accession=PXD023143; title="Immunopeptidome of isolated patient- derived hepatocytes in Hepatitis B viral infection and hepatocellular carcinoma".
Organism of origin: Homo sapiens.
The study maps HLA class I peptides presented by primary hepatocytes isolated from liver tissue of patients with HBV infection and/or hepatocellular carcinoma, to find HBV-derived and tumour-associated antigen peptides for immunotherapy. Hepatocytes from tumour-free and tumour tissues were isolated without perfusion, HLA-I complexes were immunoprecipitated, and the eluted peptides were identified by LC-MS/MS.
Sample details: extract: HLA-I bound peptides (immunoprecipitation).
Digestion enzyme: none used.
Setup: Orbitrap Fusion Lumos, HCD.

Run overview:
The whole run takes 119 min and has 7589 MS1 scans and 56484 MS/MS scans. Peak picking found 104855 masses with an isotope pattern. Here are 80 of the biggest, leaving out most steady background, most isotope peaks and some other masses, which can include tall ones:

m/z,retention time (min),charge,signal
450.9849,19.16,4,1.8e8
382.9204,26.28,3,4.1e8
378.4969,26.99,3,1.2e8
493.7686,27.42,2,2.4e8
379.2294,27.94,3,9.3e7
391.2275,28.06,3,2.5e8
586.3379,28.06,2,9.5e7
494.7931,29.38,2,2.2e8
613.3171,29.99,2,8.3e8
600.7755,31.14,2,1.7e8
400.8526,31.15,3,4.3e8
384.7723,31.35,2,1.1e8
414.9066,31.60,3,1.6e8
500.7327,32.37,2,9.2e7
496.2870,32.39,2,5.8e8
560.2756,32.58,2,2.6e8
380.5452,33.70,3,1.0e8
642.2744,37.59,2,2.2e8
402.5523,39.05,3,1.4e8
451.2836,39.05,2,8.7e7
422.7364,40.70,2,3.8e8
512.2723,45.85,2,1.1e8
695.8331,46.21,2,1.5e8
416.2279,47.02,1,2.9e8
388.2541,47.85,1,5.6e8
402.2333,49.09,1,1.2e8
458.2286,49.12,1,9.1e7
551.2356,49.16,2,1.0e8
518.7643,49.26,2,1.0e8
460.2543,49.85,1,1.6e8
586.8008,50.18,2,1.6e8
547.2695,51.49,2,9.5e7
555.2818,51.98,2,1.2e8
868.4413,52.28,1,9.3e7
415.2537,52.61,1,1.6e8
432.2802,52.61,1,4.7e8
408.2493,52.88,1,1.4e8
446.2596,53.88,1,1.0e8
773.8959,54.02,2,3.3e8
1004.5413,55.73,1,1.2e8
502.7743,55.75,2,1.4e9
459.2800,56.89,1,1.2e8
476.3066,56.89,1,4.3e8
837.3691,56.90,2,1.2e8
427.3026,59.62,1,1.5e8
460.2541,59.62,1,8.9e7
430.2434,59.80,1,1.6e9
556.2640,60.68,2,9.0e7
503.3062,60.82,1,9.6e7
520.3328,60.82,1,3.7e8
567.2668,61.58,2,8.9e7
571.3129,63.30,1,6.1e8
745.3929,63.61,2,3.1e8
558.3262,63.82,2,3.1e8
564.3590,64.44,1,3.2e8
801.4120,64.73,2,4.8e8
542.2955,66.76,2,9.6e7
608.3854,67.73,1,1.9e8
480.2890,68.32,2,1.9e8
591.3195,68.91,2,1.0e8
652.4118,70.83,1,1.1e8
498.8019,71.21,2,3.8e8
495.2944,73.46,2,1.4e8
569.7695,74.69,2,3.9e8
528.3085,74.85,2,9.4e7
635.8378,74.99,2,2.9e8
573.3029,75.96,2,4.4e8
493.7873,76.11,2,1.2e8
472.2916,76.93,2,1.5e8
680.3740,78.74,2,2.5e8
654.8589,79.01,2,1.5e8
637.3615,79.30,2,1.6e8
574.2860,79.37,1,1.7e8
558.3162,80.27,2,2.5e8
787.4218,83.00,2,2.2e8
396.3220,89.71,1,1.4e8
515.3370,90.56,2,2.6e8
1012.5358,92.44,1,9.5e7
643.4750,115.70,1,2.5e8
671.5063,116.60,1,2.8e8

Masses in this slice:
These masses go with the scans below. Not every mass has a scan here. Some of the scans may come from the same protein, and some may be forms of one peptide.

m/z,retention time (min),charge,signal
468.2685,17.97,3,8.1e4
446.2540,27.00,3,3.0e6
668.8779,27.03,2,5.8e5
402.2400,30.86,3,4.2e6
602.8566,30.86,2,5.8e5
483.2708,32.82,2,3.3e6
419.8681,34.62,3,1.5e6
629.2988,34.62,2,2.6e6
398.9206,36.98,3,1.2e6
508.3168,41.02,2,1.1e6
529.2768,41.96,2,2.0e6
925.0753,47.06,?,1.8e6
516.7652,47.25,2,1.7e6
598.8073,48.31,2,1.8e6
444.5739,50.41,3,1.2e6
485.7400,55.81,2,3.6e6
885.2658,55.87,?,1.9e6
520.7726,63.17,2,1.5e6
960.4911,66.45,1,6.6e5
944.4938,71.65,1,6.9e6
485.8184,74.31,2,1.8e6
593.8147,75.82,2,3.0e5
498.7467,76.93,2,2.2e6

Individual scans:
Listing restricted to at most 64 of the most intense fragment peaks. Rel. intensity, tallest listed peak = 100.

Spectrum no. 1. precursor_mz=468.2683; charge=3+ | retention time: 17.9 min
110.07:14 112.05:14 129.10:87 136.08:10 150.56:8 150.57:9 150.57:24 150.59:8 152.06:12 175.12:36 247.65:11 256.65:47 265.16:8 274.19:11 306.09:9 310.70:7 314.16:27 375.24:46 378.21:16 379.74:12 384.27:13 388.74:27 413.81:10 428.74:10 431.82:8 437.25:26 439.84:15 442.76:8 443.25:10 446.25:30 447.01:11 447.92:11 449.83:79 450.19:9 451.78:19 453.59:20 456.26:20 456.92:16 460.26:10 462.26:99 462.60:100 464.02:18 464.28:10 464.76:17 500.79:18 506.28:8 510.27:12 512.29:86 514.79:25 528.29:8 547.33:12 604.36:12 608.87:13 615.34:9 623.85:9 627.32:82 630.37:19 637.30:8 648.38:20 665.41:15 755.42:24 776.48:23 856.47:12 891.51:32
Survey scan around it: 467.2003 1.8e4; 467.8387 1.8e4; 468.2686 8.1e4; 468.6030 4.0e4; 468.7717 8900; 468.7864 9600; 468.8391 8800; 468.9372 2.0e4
Interpretation: RVKYTKDHTVR
How sure: confident
Peak identities: 110.07 immonium H; 136.08 immonium Y; 175.12 y1; 247.65 y4-H2O²⁺; 256.65 y4²⁺; 265.16 b4-H2O²⁺; 274.19 y2; 314.16 y5²⁺; 375.24 y3; 378.21 y6²⁺; 379.74 b6-H2O²⁺; 384.27 b3; 388.74 b6²⁺; 428.74 y7²⁺; 437.25 b7-H2O²⁺; 446.25 b7²⁺; 462.26 precursor-H2O³⁺; 462.60 precursor-NH3³⁺; 506.28 b8-NH3²⁺; 510.27 y8²⁺; 512.29 y4; 514.79 b8²⁺; 547.33 b4; 615.34 y10-NH3²⁺; 623.85 y10²⁺; 627.32 y5; 630.37 b5-H2O; 648.38 b5; 755.42 y6; 776.48 b6; 856.47 y7; 891.51 b7

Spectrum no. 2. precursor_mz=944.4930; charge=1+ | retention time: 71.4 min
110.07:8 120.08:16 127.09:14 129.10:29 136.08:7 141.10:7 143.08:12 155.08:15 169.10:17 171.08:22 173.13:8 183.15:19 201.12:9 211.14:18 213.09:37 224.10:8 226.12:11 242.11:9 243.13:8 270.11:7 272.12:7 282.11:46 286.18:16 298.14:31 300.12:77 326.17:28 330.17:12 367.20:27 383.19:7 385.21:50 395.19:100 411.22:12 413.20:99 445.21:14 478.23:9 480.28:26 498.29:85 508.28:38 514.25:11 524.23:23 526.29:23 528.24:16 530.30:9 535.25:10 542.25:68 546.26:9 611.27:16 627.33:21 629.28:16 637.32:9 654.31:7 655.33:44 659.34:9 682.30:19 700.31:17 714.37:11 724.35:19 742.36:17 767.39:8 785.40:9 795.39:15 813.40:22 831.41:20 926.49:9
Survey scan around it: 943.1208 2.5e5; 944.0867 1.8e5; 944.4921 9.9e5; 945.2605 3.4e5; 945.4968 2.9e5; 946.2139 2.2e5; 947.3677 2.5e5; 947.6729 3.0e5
Interpretation: LPDSIESAL
How sure: confident
Peak identities: 183.15 a2; 211.14 b2; 282.11 internal PDS-H2O; 300.12 internal PDS; 326.17 b3; 330.17 internal SIE; 385.21 a4; 395.19 b4-H2O; 413.20 b4; 498.29 a5; 508.28 b5-H2O; 526.29 b5; 542.25 internal PDSIE; 627.33 a6; 629.28 internal PDSIES; 637.32 b6-H2O; 655.33 b6; 714.37 a7; 724.35 b7-H2O; 742.36 b7; 785.40 a8; 795.39 b8-H2O; 813.40 b8; 831.41 y8; 926.49 precursor-H2O

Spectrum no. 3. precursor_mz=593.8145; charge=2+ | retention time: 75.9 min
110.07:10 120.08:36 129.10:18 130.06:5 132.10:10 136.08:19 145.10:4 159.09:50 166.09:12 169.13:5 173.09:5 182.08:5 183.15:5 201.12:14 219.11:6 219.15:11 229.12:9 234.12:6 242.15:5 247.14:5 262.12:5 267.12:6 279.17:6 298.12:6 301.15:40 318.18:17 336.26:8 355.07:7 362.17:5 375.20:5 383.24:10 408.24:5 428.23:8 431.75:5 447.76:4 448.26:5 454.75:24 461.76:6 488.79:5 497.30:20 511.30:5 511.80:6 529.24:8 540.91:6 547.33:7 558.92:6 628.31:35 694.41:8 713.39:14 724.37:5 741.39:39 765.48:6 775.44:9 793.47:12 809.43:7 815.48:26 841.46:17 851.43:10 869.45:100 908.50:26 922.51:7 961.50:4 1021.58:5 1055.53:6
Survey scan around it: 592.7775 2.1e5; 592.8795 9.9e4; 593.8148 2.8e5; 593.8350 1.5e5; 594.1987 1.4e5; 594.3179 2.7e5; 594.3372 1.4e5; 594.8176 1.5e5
Interpretation: QRDEVIQWL
How sure: probable
Competing matches: GGDRELLQWL [unlikely]
Peak identities, taking the likeliest candidate: 132.10 y1; 159.09 immonium W; 318.18 y2; 428.23 y3-H2O; 529.24 b4; 628.31 b5; 713.39 a6; 724.37 b6-NH3; 741.39 b6; 841.46 a7; 851.43 b7-H2O; 869.45 b7; 1055.53 b8

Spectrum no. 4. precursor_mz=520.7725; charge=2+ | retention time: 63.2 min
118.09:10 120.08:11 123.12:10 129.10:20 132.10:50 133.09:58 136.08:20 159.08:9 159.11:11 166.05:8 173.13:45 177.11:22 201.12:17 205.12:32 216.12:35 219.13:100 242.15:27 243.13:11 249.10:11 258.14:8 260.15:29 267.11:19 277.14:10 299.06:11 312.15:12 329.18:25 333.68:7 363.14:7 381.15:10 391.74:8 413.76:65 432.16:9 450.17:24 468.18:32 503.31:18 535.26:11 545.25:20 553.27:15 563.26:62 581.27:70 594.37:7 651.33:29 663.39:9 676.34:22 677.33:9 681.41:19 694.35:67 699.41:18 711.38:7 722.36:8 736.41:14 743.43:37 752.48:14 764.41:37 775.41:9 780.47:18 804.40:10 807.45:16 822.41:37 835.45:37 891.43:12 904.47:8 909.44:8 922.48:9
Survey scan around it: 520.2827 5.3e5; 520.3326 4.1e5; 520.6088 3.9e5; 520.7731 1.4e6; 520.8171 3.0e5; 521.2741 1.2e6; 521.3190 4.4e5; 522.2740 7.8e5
Interpretation: EHNSILQSL
How sure: confident
Peak identities: 132.10 y1; 201.12 y2-H2O; 219.13 y2; 242.15 internal LQ; 249.10 b2-H2O; 267.11 b2; 329.18 y3-H2O; 363.14 b3-H2O; 381.15 b3; 450.17 b4-H2O; 468.18 b4; 553.27 a5; 563.26 b5-H2O; 581.27 b5; 676.34 b6-H2O; 694.35 b6; 804.40 b7-H2O; 822.41 b7; 891.43 b8-H2O; 909.44 b8

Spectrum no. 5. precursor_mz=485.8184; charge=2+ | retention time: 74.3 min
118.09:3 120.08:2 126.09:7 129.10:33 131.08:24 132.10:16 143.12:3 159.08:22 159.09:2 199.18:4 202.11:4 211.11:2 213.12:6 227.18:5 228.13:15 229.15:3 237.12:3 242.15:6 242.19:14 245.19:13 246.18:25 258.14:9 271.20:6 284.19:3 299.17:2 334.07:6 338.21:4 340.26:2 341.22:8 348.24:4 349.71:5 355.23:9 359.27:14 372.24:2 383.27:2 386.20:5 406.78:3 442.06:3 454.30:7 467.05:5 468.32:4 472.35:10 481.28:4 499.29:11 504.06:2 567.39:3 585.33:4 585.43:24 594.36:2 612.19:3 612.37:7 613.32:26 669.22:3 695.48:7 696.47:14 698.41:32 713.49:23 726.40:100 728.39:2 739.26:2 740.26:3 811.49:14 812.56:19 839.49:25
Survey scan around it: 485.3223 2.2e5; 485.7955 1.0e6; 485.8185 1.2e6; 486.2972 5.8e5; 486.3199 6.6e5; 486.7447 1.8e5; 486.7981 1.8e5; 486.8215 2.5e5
Interpretation: SAVQLILKV
How sure: likely
Competing matches: GTVQILIKV [unlikely]
Peak identities, taking the likeliest candidate: 118.09 y1; 131.08 a2; 159.08 b2; 229.15 y2-NH3; 246.18 y2; 258.14 b3; 299.17 internal AVQ; 340.26 internal LIL; 341.22 internal VQL; 355.23 internal QLI; 359.27 y3; 386.20 b4; 406.78 y7²⁺; 454.30 internal VQLI; 468.32 internal QLIL; 472.35 y4; 481.28 b5-H2O; 499.29 b5; 585.43 y5; 594.36 b6-H2O; 612.37 b6; 696.47 y6-NH3; 713.49 y6; 812.56 y7

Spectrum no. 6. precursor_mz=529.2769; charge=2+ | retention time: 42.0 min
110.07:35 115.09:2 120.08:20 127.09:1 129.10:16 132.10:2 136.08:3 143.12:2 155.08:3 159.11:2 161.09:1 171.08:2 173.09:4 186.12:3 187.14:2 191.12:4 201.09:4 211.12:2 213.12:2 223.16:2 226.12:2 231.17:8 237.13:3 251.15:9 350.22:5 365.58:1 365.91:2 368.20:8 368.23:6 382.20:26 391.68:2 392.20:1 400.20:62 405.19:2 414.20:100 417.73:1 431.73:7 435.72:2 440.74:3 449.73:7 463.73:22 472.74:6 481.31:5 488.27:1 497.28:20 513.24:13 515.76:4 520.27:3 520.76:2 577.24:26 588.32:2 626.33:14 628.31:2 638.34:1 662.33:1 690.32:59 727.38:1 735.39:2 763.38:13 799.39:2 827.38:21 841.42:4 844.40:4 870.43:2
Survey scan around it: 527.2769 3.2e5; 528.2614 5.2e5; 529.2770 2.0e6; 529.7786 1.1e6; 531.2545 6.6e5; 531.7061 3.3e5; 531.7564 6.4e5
Interpretation: ARM[Oxidation]SDLHVL
How sure: confident
Peak identities: 110.07 immonium H; 132.10 y1; 211.12 b2-NH3; 223.16 internal LH-CO; 231.17 y2; 237.13 internal HV; 251.15 internal LH; 350.22 y3-H2O; 368.23 y3; 405.19 b7-H2O²⁺; 414.20 b7²⁺; 463.73 b8²⁺; 481.31 y4; 497.28 precursor-CH4SO²⁺; 513.24 b5-CH4SO; 520.27 precursor-H2O²⁺; 520.76 precursor-NH3²⁺; 577.24 b5; 626.33 b6-CH4SO; 662.33 a6; 690.32 b6; 763.38 b7-CH4SO; 799.39 a7; 827.38 b7

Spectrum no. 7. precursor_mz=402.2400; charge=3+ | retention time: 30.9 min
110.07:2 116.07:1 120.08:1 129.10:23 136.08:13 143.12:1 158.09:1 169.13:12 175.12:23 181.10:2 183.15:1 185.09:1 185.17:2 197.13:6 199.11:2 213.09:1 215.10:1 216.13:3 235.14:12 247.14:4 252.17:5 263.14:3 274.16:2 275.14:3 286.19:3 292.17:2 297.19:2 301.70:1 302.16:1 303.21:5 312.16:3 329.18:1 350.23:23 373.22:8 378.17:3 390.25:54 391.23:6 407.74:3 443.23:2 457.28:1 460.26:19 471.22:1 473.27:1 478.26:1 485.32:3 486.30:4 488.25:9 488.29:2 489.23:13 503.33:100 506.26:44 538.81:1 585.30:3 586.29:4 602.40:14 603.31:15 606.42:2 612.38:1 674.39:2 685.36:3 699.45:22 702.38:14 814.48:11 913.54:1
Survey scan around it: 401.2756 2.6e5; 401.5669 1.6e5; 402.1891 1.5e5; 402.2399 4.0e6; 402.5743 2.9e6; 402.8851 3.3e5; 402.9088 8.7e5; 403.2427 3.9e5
Interpretation: KYVDPVISKR
How sure: confident
Peak identities: 136.08 immonium Y; 158.09 y1-NH3; 169.13 internal PV-CO; 175.12 y1; 185.09 internal DP-CO; 197.13 internal PV; 213.09 internal DP; 215.10 internal VD; 216.13 internal SK; 235.14 internal YV-CO; 252.17 y4²⁺; 263.14 internal YV; 274.16 b2-H2O; 275.14 b2-NH3; 286.19 y2-NH3; 292.17 b2; 301.70 y5²⁺; 302.16 b5²⁺; 303.21 y2; 312.16 internal VDP; 350.23 y6²⁺; 373.22 b3-H2O; 378.17 internal YVD; 390.25 y3; 391.23 b3; 407.74 y7²⁺; 457.28 y8²⁺; 478.26 a4; 485.32 y4-H2O; 486.30 y4-NH3; 488.25 b4-H2O; 489.23 b4-NH3; 503.33 y4; 506.26 b4; 538.81 y9²⁺; 585.30 b5-H2O; 586.29 b5-NH3; 602.40 y5; 603.31 b5; 674.39 a6; 685.36 b6-NH3; 699.45 y6; 702.38 b6; 814.48 y7; 913.54 y8

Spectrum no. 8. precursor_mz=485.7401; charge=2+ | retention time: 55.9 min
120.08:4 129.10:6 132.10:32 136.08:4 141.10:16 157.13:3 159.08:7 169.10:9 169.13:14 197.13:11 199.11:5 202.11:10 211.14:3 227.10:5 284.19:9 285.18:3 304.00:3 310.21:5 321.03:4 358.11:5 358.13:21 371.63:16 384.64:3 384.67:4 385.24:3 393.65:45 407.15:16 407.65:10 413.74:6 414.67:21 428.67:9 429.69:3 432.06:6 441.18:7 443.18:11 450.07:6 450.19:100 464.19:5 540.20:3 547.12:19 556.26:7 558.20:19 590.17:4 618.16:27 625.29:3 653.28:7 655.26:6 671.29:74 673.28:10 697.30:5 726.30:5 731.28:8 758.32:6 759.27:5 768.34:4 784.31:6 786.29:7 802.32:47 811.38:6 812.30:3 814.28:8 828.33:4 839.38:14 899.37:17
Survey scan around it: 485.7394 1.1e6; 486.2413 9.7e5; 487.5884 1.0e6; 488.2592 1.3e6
Interpretation: LPSEEDPAL
How sure: probable
Peak identities: 132.10 y1; 211.14 b2; 556.26 b5; 653.28 b6-H2O; 671.29 b6; 768.34 b7; 811.38 a8; 839.38 b8

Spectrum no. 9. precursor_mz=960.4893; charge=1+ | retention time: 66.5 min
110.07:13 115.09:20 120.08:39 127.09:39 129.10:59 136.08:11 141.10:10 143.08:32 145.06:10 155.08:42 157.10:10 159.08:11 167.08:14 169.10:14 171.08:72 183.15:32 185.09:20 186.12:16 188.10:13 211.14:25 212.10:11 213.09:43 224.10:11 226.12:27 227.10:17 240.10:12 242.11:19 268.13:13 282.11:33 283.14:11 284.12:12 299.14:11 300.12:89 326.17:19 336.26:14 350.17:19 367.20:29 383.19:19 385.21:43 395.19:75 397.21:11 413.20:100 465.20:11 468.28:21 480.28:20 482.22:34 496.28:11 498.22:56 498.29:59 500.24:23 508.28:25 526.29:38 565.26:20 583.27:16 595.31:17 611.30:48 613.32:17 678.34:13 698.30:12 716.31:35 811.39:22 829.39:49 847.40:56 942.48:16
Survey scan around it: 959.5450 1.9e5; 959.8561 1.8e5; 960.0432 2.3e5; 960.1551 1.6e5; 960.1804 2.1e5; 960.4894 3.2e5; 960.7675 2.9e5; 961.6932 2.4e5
Interpretation: IPDSLSTDL
How sure: confident
Peak identities: 183.15 a2; 211.14 b2; 282.11 internal PDS-H2O; 300.12 internal PDS; 326.17 b3; 385.21 a4; 395.19 b4-H2O; 413.20 b4; 498.29 a5; 500.24 internal PDSLS; 508.28 b5-H2O; 526.29 b5; 595.31 b6-H2O; 613.32 b6; 811.39 b8-H2O; 829.39 b8; 847.40 y8; 942.48 precursor-H2O

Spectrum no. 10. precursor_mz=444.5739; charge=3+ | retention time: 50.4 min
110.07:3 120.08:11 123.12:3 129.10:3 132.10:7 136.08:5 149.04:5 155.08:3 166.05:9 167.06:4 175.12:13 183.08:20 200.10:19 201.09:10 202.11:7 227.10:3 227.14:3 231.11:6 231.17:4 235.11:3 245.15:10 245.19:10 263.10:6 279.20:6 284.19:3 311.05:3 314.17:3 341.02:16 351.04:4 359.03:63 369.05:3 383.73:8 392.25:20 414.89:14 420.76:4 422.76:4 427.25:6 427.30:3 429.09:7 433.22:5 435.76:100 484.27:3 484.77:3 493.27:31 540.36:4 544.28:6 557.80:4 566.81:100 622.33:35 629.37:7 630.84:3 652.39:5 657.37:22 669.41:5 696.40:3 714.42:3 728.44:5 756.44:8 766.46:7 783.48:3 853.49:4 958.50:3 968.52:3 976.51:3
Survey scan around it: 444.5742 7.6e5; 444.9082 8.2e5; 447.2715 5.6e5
Interpretation: AQFDSPEILRR
How sure: confident
Peak identities: 120.08 immonium F; 175.12 y1; 183.08 b2-NH3; 200.10 b2; 227.10 internal PE; 235.11 internal FD-CO; 263.10 internal FD; 279.20 y4²⁺; 383.73 y6-NH3²⁺; 392.25 y6²⁺; 427.25 y7-NH3²⁺; 435.76 y7²⁺; 484.27 y8-H2O²⁺; 484.77 y8-H2O²⁺ 13C; 493.27 y8²⁺; 540.36 y4-NH3; 557.80 y9-H2O²⁺; 566.81 y9²⁺; 622.33 y10-NH3²⁺; 630.84 y10²⁺; 669.41 y5-NH3; 766.46 y6-NH3; 783.48 y6; 853.49 y7-NH3; 968.52 y8-NH3

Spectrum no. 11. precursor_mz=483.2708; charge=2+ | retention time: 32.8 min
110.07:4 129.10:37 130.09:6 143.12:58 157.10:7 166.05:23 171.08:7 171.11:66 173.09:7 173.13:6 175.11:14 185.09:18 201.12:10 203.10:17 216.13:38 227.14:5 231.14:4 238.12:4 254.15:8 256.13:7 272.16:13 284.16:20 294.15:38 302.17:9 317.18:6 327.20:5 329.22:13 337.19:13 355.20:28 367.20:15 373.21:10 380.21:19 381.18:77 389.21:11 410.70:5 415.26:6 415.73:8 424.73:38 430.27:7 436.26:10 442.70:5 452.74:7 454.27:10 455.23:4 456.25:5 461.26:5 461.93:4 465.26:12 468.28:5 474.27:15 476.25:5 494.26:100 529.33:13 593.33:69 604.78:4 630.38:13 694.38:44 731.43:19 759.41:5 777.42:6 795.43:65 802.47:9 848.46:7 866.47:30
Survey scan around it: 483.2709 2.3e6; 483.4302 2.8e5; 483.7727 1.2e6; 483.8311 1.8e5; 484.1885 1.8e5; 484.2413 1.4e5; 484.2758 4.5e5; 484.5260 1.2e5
Interpretation: VATTVISKM[Oxidation]
How sure: confident
Peak identities: 143.12 a2; 166.05 y1; 171.11 b2; 173.09 internal AT; 173.13 internal TV-CO; 175.11 internal TT-CO; 185.09 internal TT-H2O; 201.12 internal TV; 203.10 internal TT; 216.13 internal SK; 254.15 b3-H2O; 272.16 b3; 284.16 internal TTV-H2O; 294.15 y2; 302.17 internal TTV; 317.18 y3-CH4SO; 329.22 internal ISK; 355.20 b4-H2O; 373.21 b4; 381.18 y3; 389.21 y7-H2O²⁺; 415.26 internal TTVI; 424.73 y8-H2O²⁺; 430.27 y4-CH4SO; 454.27 b5-H2O; 474.27 precursor-H2O²⁺; 476.25 y4-H2O; 494.26 y4; 529.33 y5-CH4SO; 593.33 y5; 630.38 y6-CH4SO; 694.38 y6; 731.43 y7-CH4SO; 777.42 y7-H2O; 795.43 y7; 802.47 y8-CH4SO; 848.46 y8-H2O; 866.47 y8

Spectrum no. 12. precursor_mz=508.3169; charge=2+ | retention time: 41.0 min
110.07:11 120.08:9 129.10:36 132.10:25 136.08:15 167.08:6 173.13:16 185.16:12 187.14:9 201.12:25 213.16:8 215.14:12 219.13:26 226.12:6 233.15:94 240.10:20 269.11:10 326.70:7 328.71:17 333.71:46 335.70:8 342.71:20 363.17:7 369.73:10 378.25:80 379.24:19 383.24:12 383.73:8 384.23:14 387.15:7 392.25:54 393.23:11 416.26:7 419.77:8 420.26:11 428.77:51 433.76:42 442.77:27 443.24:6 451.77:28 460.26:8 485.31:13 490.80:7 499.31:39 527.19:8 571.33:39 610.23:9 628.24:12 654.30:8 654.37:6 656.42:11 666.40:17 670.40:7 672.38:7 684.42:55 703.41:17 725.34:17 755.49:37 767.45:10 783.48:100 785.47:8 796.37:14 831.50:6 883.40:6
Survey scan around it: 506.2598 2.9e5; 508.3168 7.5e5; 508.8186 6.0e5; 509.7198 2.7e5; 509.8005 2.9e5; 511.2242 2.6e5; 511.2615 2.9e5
Interpretation: QRASKLVTL
How sure: confident
Peak identities: 132.10 y1; 173.13 internal VT-CO; 185.16 internal LV-CO; 201.12 internal VT; 213.16 internal LV; 215.14 y2-H2O; 233.15 y2; 333.71 b6-H2O²⁺; 342.71 b6²⁺; 383.24 b7-H2O²⁺; 383.73 b7-NH3²⁺; 392.25 b7²⁺; 433.76 b8-H2O²⁺; 442.77 b8²⁺; 443.24 b4; 499.31 precursor-H2O²⁺; 571.33 b5; 656.42 a6; 666.40 b6-H2O; 684.42 b6; 755.49 a7; 783.48 b7

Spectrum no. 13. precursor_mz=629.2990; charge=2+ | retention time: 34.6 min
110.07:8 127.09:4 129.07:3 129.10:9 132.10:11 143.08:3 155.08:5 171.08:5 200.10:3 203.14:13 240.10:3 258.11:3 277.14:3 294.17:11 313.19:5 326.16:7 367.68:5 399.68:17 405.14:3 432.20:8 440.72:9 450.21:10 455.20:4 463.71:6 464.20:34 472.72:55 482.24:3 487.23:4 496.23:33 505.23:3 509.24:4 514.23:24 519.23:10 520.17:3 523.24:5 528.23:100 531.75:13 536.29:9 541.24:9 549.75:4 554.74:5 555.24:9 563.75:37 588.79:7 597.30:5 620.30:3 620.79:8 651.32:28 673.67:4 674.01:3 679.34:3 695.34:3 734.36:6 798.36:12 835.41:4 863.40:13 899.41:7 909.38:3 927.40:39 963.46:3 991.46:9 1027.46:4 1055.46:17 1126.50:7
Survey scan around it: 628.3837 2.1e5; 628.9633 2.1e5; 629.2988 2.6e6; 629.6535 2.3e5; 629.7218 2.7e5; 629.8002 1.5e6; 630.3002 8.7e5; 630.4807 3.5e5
Interpretation: HRLEDM[Oxidation]EQAL
How sure: confident
Peak identities: 110.07 immonium H; 132.10 y1; 200.10 internal QA; 203.14 y2; 240.10 internal EQ-H2O; 258.11 internal EQ; 277.14 b2-NH3; 294.17 b2; 313.19 y3-H2O; 326.16 b5²⁺; 399.68 b6²⁺; 405.14 internal M[Oxidation]EQ; 455.20 b7-H2O²⁺; 464.20 b7²⁺; 519.23 b8-H2O²⁺; 520.17 internal DM[Oxidation]EQ; 528.23 b8²⁺; 536.29 b4; 554.74 b9-H2O²⁺; 555.24 b9-NH3²⁺; 563.75 b9²⁺; 597.30 precursor-CH4SO²⁺; 620.30 precursor-H2O²⁺; 620.79 precursor-NH3²⁺; 651.32 b5; 734.36 b6-CH4SO; 798.36 b6; 863.40 b7-CH4SO; 899.41 a7; 927.40 b7; 991.46 b8-CH4SO; 1027.46 a8; 1055.46 b8; 1126.50 b9

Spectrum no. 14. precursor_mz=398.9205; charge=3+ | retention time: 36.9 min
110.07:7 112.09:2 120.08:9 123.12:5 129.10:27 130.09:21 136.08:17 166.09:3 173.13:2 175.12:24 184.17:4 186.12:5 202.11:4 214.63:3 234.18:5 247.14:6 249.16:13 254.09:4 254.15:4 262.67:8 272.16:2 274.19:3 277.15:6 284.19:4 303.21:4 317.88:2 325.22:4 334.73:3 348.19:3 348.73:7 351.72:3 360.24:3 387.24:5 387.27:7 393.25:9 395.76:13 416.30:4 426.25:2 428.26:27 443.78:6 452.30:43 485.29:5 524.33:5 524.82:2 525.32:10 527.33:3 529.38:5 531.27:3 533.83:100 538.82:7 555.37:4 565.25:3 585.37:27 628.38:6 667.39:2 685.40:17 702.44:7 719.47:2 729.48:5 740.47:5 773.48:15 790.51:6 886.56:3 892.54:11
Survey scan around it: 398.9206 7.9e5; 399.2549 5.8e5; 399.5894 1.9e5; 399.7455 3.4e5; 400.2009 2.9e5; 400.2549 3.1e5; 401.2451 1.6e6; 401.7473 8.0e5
Interpretation: KYLAFLRKR
How sure: confident
Peak identities: 112.09 immonium R-NH3; 120.08 immonium F; 136.08 immonium Y; 175.12 y1; 249.16 internal YL-CO; 277.15 internal YL; 303.21 y2; 348.19 internal YLA; 351.72 y5-NH3²⁺; 360.24 y5²⁺; 387.24 b3-H2O; 393.25 precursor-NH3³⁺; 395.76 y6²⁺; 443.78 y7-NH3²⁺; 452.30 y7²⁺; 525.32 y8-NH3²⁺; 533.83 y8²⁺; 555.37 y4-NH3; 702.44 y5-NH3; 719.47 y5; 773.48 y6-NH3; 790.51 y6; 886.56 y7-NH3; 892.54 b7

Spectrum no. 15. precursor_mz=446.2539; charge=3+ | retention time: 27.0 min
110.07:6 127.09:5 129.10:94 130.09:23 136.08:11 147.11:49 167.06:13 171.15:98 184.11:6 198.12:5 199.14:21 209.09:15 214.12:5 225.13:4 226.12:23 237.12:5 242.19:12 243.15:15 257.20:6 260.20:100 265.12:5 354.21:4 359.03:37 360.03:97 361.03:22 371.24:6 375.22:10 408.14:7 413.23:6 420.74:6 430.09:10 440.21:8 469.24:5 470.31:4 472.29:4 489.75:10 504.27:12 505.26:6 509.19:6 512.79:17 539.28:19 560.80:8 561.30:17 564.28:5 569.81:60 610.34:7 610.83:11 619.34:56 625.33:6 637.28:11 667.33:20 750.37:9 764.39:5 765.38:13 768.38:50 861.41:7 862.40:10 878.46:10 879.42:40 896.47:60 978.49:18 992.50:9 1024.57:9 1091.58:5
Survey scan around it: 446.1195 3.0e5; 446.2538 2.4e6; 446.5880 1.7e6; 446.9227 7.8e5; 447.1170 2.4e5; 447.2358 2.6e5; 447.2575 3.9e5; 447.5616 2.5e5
Interpretation: VVNKKTYEDLK
How sure: confident
Peak identities: 129.10 y1-H2O; 130.09 y1-NH3; 136.08 immonium Y; 147.11 y1; 171.15 a2; 199.14 b2; 214.12 internal VN; 237.12 internal TY-CO; 242.19 y2-H2O; 243.15 internal NK; 257.20 internal KK; 260.20 y2; 265.12 internal TY; 371.24 internal NKK; 375.22 y3; 408.14 internal YED; 413.23 y10³⁺; 470.31 internal VNKK; 472.29 internal NKKT; 504.27 y4; 509.19 internal TYED; 512.79 y8²⁺; 539.28 b9²⁺; 560.80 y9-H2O²⁺; 561.30 y9-NH3²⁺; 569.81 y9²⁺; 610.34 y10-H2O²⁺; 610.83 y10-NH3²⁺; 619.34 y10²⁺; 667.33 y5; 750.37 y6-H2O; 768.38 y6; 878.46 y7-H2O; 896.47 y7; 1024.57 y8

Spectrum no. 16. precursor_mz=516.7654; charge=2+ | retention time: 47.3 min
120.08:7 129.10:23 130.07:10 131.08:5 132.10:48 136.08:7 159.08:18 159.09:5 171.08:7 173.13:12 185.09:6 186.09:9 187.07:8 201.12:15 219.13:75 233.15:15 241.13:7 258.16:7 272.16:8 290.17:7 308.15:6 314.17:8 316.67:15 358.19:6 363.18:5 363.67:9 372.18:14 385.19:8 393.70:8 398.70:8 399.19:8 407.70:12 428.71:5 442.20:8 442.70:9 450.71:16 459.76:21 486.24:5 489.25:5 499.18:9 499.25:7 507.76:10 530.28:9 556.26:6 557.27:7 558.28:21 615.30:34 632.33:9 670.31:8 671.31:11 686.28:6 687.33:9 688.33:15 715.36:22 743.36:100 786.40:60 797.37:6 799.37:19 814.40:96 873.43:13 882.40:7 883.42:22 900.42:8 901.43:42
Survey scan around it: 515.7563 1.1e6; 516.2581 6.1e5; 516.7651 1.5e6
Interpretation: TRNWGQASL
How sure: confident
Peak identities: 131.08 internal AS-CO; 132.10 y1; 159.08 internal AS; 159.09 immonium W; 186.09 internal GQ; 201.12 y2-H2O; 219.13 y2; 241.13 b2-NH3; 258.16 b2; 272.16 y3-H2O; 290.17 y3; 308.15 b5²⁺; 363.18 b6-H2O²⁺; 363.67 b6-NH3²⁺; 372.18 b6²⁺; 398.70 b7-H2O²⁺; 399.19 b7-NH3²⁺; 407.70 b7²⁺; 442.70 b8-NH3²⁺; 507.76 precursor-H2O²⁺; 530.28 a4; 558.28 b4; 615.30 b5; 715.36 a6; 743.36 b6; 786.40 a7; 797.37 b7-NH3; 814.40 b7; 873.43 a8; 883.42 b8-H2O; 901.43 b8

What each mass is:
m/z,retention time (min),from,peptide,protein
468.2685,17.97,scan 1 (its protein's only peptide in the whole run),RVKYTKDHTVR,TRIM28 (rests on one peptide)
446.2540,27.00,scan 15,VVNKKTYEDLK,SF3A3
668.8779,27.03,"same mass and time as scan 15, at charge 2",VVNKKTYEDLK,SF3A3
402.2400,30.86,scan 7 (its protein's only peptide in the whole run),KYVDPVISKR,MAP7 (rests on one peptide)
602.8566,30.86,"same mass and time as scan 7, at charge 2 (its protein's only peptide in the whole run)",KYVDPVISKR,MAP7 (rests on one peptide)
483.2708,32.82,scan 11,VATTVISKM[Oxidation],SERPING1
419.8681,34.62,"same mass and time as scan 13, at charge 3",HRLEDM[Oxidation]EQAL,SERPING1
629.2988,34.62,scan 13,HRLEDM[Oxidation]EQAL,SERPING1
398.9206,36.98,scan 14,KYLAFLRKR,RPL13A
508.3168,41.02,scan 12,QRASKLVTL,FRMD4B
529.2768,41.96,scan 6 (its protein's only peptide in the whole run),ARM[Oxidation]SDLHVL,HABP2 (rests on one peptide)
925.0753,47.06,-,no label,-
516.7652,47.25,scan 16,TRNWGQASL,MRC1
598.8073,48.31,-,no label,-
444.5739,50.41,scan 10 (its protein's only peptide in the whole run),AQFDSPEILRR,TUBGCP3 (rests on one peptide)
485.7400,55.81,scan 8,LPSEEDPAL,FRMD4B
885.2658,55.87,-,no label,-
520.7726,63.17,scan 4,EHNSILQSL,KLC1
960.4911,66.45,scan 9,IPDSLSTDL,DOCK2
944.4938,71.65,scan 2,LPDSIESAL,HECTD1
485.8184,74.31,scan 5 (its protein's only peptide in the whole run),SAVQLILKV (uncertain),"B3GALT4, if the peptide is right (rests on one peptide)"
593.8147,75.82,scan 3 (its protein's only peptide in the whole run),QRDEVIQWL,CCNI (rests on one peptide)
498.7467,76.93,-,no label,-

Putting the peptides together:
- Scans 8 and 12: 2 peptides of FERM domain-containing protein 4B (FRMD4B, Q9Y2L6). These scans cover residues 386-394 and 492-500 of its 1034 residues.
- Scans 11 and 13: 2 peptides of Plasma protease C1 inhibitor (SERPING1, P05155). These scans cover residues 45-53 and 365-374 of its 500 residues.